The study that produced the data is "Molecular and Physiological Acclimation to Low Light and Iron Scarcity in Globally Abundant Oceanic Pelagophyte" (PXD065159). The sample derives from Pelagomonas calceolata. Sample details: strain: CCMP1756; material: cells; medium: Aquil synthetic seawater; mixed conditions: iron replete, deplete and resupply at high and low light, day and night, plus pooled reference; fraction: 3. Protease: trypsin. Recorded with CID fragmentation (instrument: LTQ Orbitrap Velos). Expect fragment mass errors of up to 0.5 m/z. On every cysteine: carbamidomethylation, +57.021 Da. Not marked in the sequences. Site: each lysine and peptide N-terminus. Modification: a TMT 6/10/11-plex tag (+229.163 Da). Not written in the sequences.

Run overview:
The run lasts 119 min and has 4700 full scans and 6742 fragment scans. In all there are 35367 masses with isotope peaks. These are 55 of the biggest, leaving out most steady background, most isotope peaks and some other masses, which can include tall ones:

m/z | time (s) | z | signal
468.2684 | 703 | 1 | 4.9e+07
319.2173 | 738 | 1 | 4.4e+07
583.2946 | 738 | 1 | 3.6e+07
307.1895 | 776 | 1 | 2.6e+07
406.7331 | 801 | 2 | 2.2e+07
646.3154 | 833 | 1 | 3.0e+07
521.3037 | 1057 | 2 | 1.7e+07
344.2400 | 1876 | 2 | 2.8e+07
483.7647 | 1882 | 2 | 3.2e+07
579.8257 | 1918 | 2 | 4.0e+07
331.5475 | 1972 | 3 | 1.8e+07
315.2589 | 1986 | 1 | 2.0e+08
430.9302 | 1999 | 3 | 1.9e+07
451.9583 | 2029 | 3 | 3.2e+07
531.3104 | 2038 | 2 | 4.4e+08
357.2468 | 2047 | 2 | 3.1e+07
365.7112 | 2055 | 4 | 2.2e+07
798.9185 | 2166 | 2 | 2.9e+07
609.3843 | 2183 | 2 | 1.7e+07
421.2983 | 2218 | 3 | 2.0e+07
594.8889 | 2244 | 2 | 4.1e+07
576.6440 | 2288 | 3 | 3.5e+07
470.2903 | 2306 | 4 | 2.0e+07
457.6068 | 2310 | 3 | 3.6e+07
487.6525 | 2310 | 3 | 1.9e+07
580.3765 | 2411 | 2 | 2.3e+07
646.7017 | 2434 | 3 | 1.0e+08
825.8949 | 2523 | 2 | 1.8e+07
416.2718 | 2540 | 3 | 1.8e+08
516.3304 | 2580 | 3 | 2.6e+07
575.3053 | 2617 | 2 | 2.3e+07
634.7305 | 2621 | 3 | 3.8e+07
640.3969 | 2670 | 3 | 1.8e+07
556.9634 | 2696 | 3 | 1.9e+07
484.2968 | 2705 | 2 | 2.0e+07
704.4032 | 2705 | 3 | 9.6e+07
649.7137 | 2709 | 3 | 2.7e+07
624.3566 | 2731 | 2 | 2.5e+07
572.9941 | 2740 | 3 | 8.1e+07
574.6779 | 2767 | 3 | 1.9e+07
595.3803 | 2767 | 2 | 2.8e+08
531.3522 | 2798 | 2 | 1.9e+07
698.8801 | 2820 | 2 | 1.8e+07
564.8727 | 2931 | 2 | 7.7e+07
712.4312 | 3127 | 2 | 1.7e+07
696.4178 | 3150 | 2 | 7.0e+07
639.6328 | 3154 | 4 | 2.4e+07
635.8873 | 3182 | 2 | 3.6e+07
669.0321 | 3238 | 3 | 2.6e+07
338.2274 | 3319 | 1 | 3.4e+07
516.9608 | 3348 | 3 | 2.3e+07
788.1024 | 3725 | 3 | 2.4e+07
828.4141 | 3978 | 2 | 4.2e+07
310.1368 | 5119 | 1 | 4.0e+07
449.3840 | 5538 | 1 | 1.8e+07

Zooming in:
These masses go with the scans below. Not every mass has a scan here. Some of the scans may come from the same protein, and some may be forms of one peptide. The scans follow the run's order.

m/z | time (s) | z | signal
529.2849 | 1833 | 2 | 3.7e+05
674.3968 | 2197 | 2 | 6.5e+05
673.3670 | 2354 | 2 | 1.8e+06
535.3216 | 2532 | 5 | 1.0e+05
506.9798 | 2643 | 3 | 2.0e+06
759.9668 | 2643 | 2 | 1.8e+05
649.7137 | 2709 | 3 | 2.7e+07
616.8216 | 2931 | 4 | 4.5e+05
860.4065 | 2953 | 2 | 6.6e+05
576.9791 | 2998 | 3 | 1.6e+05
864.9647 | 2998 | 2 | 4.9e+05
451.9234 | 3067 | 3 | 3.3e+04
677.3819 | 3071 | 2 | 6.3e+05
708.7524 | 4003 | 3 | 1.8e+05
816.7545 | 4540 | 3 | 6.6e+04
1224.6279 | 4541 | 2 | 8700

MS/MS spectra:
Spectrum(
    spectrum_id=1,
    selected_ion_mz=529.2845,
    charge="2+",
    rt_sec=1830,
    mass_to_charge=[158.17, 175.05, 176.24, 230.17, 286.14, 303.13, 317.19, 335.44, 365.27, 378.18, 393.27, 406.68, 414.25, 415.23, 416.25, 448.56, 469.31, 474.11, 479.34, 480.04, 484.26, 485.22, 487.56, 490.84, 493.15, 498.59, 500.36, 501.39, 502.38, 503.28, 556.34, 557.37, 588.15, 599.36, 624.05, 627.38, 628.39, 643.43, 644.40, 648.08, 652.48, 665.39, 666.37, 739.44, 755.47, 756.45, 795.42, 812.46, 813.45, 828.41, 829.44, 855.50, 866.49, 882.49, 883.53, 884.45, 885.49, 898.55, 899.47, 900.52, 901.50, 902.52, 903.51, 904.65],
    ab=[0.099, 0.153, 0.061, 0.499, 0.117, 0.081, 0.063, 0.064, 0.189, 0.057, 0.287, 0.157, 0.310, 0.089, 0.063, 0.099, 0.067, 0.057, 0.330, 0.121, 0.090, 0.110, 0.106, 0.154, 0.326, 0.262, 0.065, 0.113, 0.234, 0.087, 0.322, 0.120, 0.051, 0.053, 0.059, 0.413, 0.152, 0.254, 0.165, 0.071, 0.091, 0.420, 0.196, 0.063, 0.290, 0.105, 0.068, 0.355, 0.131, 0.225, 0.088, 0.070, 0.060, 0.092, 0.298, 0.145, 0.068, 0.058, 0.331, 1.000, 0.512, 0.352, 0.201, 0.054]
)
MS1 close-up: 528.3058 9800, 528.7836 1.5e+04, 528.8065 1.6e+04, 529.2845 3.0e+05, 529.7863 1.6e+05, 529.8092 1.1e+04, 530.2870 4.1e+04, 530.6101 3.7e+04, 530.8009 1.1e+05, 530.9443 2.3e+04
Peptide matches: {"YYAQGAR": "confident, 99%"}
Source protein: Fructose-bisphosphate aldolase (PECAL_1P30670, A0A8J2S7Y7)
Ions assigned:
175.05 y1
303.13 y3
502.38 y5
665.39 y6
393.27 b1
556.34 b2
627.38 b3
755.47 b4
812.46 b5
883.53 b6
158.17 y1-NH3
414.25 y4-NH3
795.42 b5-NH3
866.49 b6-NH3
365.27 a1
599.36 a3
855.50 a6
415.23 y4-NH3 13C
503.28 y5 13C
557.37 b2 13C
628.39 b3 13C
666.37 y6 13C
756.45 b4 13C
813.45 b5 13C
884.45 b6 13C

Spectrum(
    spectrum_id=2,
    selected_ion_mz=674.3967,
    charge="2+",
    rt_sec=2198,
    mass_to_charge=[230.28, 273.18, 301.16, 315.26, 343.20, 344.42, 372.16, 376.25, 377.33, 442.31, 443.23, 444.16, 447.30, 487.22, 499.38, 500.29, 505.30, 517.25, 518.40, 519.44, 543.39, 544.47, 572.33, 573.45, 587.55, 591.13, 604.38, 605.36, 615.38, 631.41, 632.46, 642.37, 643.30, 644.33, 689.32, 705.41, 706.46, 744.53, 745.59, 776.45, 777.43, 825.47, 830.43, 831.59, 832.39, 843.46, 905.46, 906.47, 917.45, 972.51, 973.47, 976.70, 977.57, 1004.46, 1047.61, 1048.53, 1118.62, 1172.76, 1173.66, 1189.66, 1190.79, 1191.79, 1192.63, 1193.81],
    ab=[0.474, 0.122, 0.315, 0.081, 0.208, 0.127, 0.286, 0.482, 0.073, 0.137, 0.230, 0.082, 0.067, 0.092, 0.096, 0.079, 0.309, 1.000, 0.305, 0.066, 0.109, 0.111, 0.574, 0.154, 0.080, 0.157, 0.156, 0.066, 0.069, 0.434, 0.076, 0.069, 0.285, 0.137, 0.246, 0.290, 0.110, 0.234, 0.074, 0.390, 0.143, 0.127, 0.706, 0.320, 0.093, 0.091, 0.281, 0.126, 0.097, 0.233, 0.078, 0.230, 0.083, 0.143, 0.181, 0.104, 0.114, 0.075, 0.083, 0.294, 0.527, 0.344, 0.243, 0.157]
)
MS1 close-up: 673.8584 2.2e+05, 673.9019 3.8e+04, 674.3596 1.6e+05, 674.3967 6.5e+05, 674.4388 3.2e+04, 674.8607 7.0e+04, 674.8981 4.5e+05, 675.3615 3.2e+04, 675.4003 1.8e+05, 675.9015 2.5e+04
Peptide matches: {"AAAEATVEK": "confident, 99%"}
Source protein: Uncharacterized protein (PECAL_3P24740, A0A8J2WZL2)
Ions assigned:
376.25 y1
505.30 y2
604.38 y3
705.41 y4
776.45 y5
905.46 y6
1047.61 y8
301.16 b1
372.16 b2
443.23 b3
572.33 b4
643.30 b5
744.53 b6
843.46 b7
972.51 b8
825.47 b7-H2O
273.18 a1
615.38 a5
377.33 y1 13C
444.16 b3 13C
573.45 b4 13C
605.36 y3 13C
644.33 b5 13C
706.46 y4 13C
745.59 b6 13C
777.43 y5 13C
906.47 y6 13C
973.47 b8 13C
1048.53 y8 13C

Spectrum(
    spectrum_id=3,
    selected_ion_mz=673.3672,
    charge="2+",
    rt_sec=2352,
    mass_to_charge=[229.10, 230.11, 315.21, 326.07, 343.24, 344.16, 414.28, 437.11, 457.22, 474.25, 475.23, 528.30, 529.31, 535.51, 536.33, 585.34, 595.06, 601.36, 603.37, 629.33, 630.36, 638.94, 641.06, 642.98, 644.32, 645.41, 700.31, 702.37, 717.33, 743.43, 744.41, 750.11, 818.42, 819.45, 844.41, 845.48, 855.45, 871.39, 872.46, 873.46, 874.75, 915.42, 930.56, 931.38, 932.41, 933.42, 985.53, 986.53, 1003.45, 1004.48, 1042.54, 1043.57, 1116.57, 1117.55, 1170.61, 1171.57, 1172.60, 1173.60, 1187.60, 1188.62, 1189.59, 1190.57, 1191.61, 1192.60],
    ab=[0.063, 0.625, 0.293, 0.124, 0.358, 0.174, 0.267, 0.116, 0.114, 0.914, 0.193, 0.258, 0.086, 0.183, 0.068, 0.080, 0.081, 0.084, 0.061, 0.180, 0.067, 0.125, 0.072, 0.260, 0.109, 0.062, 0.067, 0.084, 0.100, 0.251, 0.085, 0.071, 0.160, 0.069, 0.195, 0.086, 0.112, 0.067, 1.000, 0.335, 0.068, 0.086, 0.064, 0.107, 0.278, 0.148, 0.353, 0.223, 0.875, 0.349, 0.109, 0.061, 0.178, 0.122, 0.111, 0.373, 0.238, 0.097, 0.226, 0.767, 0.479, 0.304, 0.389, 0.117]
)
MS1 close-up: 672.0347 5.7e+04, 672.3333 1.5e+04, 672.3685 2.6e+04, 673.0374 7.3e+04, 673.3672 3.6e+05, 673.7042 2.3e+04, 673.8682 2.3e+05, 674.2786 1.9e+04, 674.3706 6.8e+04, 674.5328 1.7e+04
Peptide matches: {"IANTNEIGER": "confident, 99%"}
Source protein: Pyruvate kinase (PCAL00307_LOCUS4936, A0A7S3ZP39)
Ions assigned:
474.25 y4
603.37 y5
717.33 y6
818.42 y7
932.41 y8
1003.45 y9
343.24 b1
414.28 b2
528.30 b3
629.33 b4
743.43 b5
872.46 b6
985.53 b7
1042.54 b8
1171.57 b9
457.22 y4-NH3
700.31 y6-NH3
915.42 y8-NH3
855.45 b6-NH3
315.21 a1
601.36 a4
844.41 a6
475.23 y4 13C
529.31 b3 13C
630.36 b4 13C
744.41 b5 13C
819.45 y7 13C
873.46 b6 13C
933.42 y8 13C
986.53 b7 13C
1004.48 y9 13C
1043.57 b8 13C
1172.60 b9 13C

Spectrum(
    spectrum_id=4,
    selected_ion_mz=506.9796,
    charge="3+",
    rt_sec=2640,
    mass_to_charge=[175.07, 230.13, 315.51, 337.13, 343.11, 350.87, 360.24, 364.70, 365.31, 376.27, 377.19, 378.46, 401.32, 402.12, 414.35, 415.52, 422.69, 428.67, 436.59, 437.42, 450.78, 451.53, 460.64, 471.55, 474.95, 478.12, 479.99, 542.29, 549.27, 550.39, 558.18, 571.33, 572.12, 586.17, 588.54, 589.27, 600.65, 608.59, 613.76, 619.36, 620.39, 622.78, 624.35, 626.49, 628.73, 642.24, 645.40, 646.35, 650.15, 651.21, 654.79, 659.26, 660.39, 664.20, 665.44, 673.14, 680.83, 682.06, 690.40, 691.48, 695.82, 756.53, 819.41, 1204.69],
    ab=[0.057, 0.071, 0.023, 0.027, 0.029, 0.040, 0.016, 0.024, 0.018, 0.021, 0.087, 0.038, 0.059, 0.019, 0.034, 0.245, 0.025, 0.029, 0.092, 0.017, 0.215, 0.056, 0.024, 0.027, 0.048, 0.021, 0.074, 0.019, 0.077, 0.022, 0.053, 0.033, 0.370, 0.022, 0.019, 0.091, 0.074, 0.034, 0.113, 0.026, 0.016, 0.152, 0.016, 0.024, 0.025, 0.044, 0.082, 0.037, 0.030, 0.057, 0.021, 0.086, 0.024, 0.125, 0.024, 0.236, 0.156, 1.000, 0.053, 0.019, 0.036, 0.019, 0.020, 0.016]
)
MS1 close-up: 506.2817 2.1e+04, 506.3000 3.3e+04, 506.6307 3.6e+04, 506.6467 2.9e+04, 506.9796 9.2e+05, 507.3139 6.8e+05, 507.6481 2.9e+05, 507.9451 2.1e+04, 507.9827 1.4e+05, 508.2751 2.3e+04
Peptide matches: {"LKEAIETTR": "fairly confident, 90%"}
Source protein: phosphoserine transaminase (PCAL00307_LOCUS2820, A0A6S8RHA1)
Ions assigned:
175.07 y1
377.19 y3
619.36 y5
690.40 y6
819.41 y7
589.27 y8²⁺
343.11 b1
350.87 b2²⁺
415.52 b3²⁺
450.78 b4²⁺
572.12 b6²⁺
622.78 b7²⁺
673.14 b8²⁺
613.76 b7-H2O²⁺ or b7-NH3²⁺
691.48 y6 13C

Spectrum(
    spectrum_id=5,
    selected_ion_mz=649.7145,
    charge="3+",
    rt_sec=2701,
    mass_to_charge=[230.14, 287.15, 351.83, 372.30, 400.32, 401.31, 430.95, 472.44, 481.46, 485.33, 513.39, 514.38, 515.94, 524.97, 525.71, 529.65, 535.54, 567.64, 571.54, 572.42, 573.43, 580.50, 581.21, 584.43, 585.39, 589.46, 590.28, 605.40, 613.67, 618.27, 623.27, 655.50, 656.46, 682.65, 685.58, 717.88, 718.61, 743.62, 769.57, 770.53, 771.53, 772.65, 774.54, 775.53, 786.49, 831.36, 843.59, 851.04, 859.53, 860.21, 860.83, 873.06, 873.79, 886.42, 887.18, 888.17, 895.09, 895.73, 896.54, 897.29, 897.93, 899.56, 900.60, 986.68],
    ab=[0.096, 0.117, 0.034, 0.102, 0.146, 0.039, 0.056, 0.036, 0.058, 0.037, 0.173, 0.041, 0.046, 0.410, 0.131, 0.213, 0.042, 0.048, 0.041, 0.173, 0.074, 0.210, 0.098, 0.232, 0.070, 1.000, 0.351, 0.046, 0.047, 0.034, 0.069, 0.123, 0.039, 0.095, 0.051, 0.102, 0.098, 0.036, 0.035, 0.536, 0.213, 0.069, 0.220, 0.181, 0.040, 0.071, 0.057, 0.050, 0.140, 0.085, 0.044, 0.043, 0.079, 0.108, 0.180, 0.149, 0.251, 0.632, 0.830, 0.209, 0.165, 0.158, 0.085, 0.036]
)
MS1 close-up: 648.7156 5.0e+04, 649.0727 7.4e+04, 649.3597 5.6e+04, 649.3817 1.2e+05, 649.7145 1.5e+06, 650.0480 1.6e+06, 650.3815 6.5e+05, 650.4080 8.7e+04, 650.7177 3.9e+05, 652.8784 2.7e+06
Peptide matches: {"GILAADESTGTIGKR": "confident, 99%"}
Source protein: Fructose-bisphosphate aldolase (PECAL_1P30670, A0A8J2S7Y7)
Ions assigned:
589.46 y3
351.83 y4²⁺
481.46 y7²⁺
524.97 y8²⁺
682.65 y11²⁺
717.88 y12²⁺
774.54 y13²⁺
287.15 b1
400.32 b2
513.39 b3
584.43 b4
655.50 b5
770.53 b6
899.56 b7
986.68 b8
887.18 b14²⁺
572.42 y3-NH3
685.58 y4-NH3
843.59 y6-NH3
580.50 y9-H2O²⁺
372.30 a2
401.31 b2 13C
573.43 y3-NH3 13C
585.39 b4 13C
590.28 y3 13C
656.46 b5 13C
771.53 b6 13C
900.60 b7 13C

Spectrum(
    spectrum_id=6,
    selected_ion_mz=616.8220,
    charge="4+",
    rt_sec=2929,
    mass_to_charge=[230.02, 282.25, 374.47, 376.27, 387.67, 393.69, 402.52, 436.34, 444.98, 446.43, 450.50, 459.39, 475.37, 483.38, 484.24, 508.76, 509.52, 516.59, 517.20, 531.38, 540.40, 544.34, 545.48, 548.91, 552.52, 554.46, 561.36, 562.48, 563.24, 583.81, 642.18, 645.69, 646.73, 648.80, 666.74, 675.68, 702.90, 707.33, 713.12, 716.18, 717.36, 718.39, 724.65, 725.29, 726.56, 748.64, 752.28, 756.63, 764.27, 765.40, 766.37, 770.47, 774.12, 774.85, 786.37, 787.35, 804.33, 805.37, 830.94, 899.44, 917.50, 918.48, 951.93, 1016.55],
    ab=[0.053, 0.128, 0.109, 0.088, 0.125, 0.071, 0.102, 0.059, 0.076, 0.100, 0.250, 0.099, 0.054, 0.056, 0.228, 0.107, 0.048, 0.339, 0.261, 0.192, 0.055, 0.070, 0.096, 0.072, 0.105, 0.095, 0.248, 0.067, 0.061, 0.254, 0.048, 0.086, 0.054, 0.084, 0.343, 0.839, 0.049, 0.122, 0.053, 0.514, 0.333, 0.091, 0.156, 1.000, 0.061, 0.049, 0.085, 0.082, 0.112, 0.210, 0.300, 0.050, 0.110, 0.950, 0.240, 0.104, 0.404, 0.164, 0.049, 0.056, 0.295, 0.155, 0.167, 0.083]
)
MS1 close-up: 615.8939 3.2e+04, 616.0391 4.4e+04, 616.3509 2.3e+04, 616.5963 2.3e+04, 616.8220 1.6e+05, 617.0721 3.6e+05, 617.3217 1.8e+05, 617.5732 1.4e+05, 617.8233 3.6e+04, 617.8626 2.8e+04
Peptide matches: {"VSDADSIVVIDTERGDMTRR": "confident, 99%"}
Source protein: Pyruvate kinase (PCAL00307_LOCUS4936, A0A7S3ZP39)
Ions assigned:
282.25 y4²⁺
446.43 y7²⁺
561.36 y9²⁺
675.68 y11²⁺
725.29 y12²⁺
774.85 y13²⁺
516.59 y13³⁺
830.94 y14²⁺
554.46 y14³⁺
531.38 b3
804.33 b6
917.50 b7
1016.55 b8
951.93 b16²⁺
764.27 b19³⁺
786.37 b6-H2O
899.44 b7-H2O
787.35 b6-H2O 13C
805.37 b6 13C
918.48 b7 13C

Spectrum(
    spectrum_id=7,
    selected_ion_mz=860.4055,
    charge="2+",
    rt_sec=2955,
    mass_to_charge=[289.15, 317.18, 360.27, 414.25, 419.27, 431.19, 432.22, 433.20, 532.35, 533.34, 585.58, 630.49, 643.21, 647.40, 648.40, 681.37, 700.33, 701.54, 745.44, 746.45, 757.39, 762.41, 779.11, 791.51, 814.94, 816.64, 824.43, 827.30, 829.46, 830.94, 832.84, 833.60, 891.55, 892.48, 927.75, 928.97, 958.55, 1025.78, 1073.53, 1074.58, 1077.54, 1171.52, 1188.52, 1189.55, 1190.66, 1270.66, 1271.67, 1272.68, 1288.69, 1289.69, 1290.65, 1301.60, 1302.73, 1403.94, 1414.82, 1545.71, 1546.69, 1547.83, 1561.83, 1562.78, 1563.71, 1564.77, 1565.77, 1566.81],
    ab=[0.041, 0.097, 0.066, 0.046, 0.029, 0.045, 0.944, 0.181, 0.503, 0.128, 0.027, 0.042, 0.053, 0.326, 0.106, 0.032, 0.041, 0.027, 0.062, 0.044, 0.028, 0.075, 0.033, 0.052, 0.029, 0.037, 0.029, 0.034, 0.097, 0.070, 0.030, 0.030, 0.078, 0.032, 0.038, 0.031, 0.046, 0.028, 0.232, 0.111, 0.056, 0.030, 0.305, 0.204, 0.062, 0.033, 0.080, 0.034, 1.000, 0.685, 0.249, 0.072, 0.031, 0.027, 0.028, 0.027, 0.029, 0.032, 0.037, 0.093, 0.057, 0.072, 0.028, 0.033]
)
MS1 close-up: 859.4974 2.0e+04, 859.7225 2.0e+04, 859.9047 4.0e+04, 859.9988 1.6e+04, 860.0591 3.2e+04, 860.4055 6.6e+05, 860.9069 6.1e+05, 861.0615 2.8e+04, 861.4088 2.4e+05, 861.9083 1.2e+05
Peptide matches: {"SDPNGEEDDILMR": "confident, 99%"}
Source protein: Uncharacterized protein (PECAL_3P24740, A0A8J2WZL2)
Ions assigned:
419.27 y3
532.35 y4
647.40 y5
762.41 y6
891.55 y7
1077.54 y9
1288.69 y11
317.18 b1
432.22 b2
643.21 b4
700.33 b5
829.46 b6
958.55 b7
1073.53 b8
1188.52 b9
1301.60 b10
1414.82 b11
1545.71 b12
745.44 y6-NH3
1270.66 y11-H2O
1271.67 y11-NH3
414.25 b2-H2O
1171.52 b9-NH3
433.20 b2 13C
533.34 y4 13C
648.40 y5 13C
892.48 y7 13C
1074.58 b8 13C
1189.55 b9 13C
1272.68 y11-NH3 13C
1289.69 y11 13C
1302.73 b10 13C
1546.69 b12 13C

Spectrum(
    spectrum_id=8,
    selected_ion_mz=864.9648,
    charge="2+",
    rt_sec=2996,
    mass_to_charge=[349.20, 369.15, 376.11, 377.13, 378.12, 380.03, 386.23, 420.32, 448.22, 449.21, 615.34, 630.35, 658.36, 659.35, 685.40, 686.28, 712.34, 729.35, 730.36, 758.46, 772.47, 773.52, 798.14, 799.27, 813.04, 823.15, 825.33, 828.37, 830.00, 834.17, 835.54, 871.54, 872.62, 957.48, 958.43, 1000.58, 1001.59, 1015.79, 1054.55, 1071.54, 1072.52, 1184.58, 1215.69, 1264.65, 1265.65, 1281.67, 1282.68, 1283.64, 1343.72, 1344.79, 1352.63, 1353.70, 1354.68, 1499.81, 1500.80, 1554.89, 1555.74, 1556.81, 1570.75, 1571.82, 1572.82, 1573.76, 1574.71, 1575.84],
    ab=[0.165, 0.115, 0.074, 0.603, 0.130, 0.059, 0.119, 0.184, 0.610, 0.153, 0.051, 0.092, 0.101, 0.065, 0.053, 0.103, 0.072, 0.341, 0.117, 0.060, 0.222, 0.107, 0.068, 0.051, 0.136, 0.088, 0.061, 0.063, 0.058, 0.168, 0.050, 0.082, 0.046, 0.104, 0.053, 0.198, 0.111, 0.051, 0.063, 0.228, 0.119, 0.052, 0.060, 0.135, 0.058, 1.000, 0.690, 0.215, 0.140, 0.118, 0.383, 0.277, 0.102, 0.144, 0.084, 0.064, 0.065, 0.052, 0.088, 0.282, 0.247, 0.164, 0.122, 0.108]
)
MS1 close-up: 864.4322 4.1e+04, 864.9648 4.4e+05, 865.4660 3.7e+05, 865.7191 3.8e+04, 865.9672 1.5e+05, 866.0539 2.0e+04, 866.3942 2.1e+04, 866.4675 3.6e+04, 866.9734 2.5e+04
Peptide matches: {"FAPINVENTQPNR": "confident, 99%"}
Source protein: Fructose-bisphosphate aldolase (PECAL_1P30670, A0A8J2S7Y7)
Ions assigned:
386.23 y3
615.34 y5
729.35 y6
957.48 y8
1071.54 y9
1184.58 y10
1281.67 y11
1352.63 y12
377.13 b1
448.22 b2
658.36 b4
772.47 b5
871.54 b6
1000.58 b7
1215.69 b9
1343.72 b10
1554.89 b12
369.15 y3-NH3
712.34 y6-NH3
1054.55 y9-NH3
1264.65 y11-NH3
349.20 a1
420.32 a2
630.35 a4
378.12 b1 13C
449.21 b2 13C
730.36 y6 13C
773.52 b5 13C
872.62 b6 13C
958.43 y8 13C
1001.59 b7 13C
1072.52 y9 13C
1265.65 y11-NH3 13C
1282.68 y11 13C
1344.79 b10 13C
1353.70 y12 13C
1555.74 b12 13C

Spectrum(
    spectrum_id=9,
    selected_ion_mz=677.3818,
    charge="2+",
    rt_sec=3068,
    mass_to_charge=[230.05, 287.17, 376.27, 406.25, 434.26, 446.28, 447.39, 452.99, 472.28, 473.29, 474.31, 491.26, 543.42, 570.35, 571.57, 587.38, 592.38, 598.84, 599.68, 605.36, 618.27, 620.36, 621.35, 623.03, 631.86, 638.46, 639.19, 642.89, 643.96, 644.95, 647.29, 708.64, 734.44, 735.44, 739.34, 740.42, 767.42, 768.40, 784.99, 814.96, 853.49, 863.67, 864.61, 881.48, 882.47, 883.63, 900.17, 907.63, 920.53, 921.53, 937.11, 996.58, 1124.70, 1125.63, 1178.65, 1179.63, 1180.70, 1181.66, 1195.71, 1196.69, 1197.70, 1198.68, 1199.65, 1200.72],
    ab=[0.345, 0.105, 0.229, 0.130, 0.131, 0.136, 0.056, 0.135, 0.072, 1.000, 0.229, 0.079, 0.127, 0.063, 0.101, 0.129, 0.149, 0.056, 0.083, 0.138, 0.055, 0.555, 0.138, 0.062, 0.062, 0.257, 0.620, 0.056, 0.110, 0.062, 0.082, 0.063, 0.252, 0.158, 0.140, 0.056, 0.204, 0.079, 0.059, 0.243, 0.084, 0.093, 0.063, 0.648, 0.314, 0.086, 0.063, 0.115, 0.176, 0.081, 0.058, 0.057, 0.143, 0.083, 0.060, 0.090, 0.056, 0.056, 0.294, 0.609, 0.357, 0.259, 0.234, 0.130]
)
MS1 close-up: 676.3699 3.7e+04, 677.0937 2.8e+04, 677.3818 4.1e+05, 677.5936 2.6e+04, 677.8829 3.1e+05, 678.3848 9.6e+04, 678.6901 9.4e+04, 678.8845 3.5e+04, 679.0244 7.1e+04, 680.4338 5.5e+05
Peptide matches: {"GFGEFNPK": "confident, 99%"}
Source protein: Uncharacterized protein (PECAL_3P24740, A0A8J2WZL2)
Ions assigned:
376.27 y1
587.38 y3
734.44 y4
920.53 y6
287.17 b1
434.26 b2
491.26 b3
620.36 b4
767.42 b5
881.48 b6
570.35 y3-NH3
406.25 a2
592.38 a4
853.49 a6
473.29 y2 or b3-H2O
621.35 b4 13C
768.40 b5 13C
882.47 b6 13C
921.53 y6 13C

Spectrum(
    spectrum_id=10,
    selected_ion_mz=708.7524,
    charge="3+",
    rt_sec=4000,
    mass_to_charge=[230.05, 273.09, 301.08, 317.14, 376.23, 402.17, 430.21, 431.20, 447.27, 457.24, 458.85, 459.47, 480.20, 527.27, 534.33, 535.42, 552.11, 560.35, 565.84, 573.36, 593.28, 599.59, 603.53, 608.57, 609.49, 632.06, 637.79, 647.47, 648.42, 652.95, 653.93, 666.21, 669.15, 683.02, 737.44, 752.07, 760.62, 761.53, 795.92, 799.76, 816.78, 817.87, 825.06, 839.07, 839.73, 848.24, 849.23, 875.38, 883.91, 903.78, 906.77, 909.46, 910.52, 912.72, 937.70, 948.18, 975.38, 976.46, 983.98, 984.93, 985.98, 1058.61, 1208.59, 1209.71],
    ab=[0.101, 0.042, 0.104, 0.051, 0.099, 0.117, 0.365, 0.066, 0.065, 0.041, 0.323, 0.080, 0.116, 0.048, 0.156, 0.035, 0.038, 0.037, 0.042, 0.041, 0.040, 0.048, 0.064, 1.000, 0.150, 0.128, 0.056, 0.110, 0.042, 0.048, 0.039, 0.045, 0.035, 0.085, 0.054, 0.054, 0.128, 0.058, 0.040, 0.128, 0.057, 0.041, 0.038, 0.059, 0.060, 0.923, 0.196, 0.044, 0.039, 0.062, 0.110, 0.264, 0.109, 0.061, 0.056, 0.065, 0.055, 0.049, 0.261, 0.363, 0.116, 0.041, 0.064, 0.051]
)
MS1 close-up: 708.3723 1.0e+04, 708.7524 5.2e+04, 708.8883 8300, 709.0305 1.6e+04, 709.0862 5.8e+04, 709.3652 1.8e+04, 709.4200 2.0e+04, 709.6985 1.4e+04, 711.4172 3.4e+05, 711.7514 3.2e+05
Peptide matches: {"AEPPIGDLADRLLSAK": "confident, 99%"}
Source protein: Cyanate lyase C-terminal domain-containing protein (PCAL00307_LOCUS7140, A0A7S3ZS37)
Ions assigned:
376.23 y1
447.27 y2
534.33 y3
647.47 y4
760.62 y5
458.85 y6²⁺
608.57 y9²⁺
799.76 y13²⁺
848.24 y14²⁺
912.72 y15²⁺
301.08 b1
430.21 b2
527.27 b3
737.44 b5
909.46 b7
1208.59 b10
683.02 b11²⁺
795.92 b13²⁺
273.09 a1
402.17 a2
431.20 b2 13C
535.42 y3 13C
648.42 y4 13C
761.53 y5 13C
910.52 b7 13C
1209.71 b10 13C

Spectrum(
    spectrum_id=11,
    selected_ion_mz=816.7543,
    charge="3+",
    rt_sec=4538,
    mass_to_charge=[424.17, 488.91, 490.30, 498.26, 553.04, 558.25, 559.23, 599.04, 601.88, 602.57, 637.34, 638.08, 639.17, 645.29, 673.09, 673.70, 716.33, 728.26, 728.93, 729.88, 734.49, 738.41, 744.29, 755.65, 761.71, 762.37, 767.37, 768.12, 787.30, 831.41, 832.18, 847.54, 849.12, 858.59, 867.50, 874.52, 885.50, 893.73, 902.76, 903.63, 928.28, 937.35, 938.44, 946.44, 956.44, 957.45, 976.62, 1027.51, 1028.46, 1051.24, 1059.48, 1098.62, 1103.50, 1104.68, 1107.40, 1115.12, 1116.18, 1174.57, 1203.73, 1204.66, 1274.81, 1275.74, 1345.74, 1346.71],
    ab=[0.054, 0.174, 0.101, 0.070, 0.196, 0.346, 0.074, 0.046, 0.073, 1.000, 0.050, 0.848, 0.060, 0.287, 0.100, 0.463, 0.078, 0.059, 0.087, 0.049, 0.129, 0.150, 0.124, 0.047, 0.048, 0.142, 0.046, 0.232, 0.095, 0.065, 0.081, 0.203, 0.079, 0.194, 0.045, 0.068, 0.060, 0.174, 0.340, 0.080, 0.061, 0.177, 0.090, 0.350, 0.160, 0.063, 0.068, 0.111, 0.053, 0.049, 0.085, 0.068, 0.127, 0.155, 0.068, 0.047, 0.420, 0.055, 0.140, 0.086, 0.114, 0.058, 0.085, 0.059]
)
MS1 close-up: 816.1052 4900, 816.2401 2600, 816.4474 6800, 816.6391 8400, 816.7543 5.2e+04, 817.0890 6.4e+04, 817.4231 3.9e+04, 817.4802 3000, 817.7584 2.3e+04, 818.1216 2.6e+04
Peptide matches: {"FLPFIEQVAADNSAASPEIAE": "confident, 99%"}
Source protein: Cyanate lyase C-terminal domain-containing protein (PCAL00307_LOCUS7140, A0A7S3ZS37)
Ions assigned:
558.25 y5
645.29 y6
716.33 y7
787.30 y8
874.52 y9
1103.50 y11
1174.57 y12
490.30 b2
734.49 b4
847.54 b5
976.62 b6
488.91 b6²⁺
1104.68 b7
553.04 b7²⁺
1203.73 b8
602.57 b8²⁺
1274.81 b9
638.08 b9²⁺
1345.74 b10
673.70 b10²⁺
831.41 b13²⁺
902.76 b15²⁺
946.44 b16²⁺
1059.48 b18²⁺
893.73 b15-H2O²⁺
559.23 y5 13C
1204.66 b8 13C
1275.74 b9 13C
1346.71 b10 13C

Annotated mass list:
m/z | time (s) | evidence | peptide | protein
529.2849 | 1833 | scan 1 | YYAQGAR | Fructose-bisphosphate aldolase (A0A8J2S7Y7)
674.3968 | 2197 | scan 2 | AAAEATVEK | Uncharacterized protein (A0A8J2WZL2)
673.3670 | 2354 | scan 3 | IANTNEIGER | Pyruvate kinase (A0A7S3ZP39)
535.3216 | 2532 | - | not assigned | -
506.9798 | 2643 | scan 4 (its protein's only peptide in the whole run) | LKEAIETTR | phosphoserine transaminase (A0A6S8RHA1) (rests on one peptide)
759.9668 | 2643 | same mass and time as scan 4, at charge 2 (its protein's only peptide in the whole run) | LKEAIETTR | phosphoserine transaminase (A0A6S8RHA1) (rests on one peptide)
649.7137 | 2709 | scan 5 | GILAADESTGTIGKR | Fructose-bisphosphate aldolase (A0A8J2S7Y7)
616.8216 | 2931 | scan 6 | VSDADSIVVIDTERGDMTRR | Pyruvate kinase (A0A7S3ZP39)
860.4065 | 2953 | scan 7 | SDPNGEEDDILMR | Uncharacterized protein (A0A8J2WZL2)
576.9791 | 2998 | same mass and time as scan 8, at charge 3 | FAPINVENTQPNR | Fructose-bisphosphate aldolase (A0A8J2S7Y7)
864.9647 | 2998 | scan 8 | FAPINVENTQPNR | Fructose-bisphosphate aldolase (A0A8J2S7Y7)
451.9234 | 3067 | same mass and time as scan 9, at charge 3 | GFGEFNPK | Uncharacterized protein (A0A8J2WZL2)
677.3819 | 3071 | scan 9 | GFGEFNPK | Uncharacterized protein (A0A8J2WZL2)
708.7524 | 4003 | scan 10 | AEPPIGDLADRLLSAK | Cyanate lyase C-terminal domain-containing protein (A0A7S3ZS37)
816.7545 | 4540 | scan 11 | FLPFIEQVAADNSAASPEIAE | Cyanate lyase C-terminal domain-containing protein (A0A7S3ZS37)
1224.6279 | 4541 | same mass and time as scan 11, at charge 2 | FLPFIEQVAADNSAASPEIAE | Cyanate lyase C-terminal domain-containing protein (A0A7S3ZS37)

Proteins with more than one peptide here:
- Scans 1, 5 and 8: 3 peptides of Fructose-bisphosphate aldolase (PECAL_1P30670, A0A8J2S7Y7). These scans cover residues 25-52 and 133-139 of its 360 residues.
- Scans 2, 7 and 9: 3 peptides of Uncharacterized protein (PECAL_3P24740, A0A8J2WZL2). These scans cover residues 1116-1128, 1806-1813 and 2418-2426 of its 3737 residues.
- Scans 3 and 6: 2 peptides of Pyruvate kinase (PCAL00307_LOCUS4936, A0A7S3ZP39). These scans cover residues 181-190 and 410-429 of its 495 residues.
- Scans 10 and 11: 2 peptides of Cyanate lyase C-terminal domain-containing protein (PCAL00307_LOCUS7140, A0A7S3ZS37). These scans cover residues 31-46 and 174-194 of its 194 residues.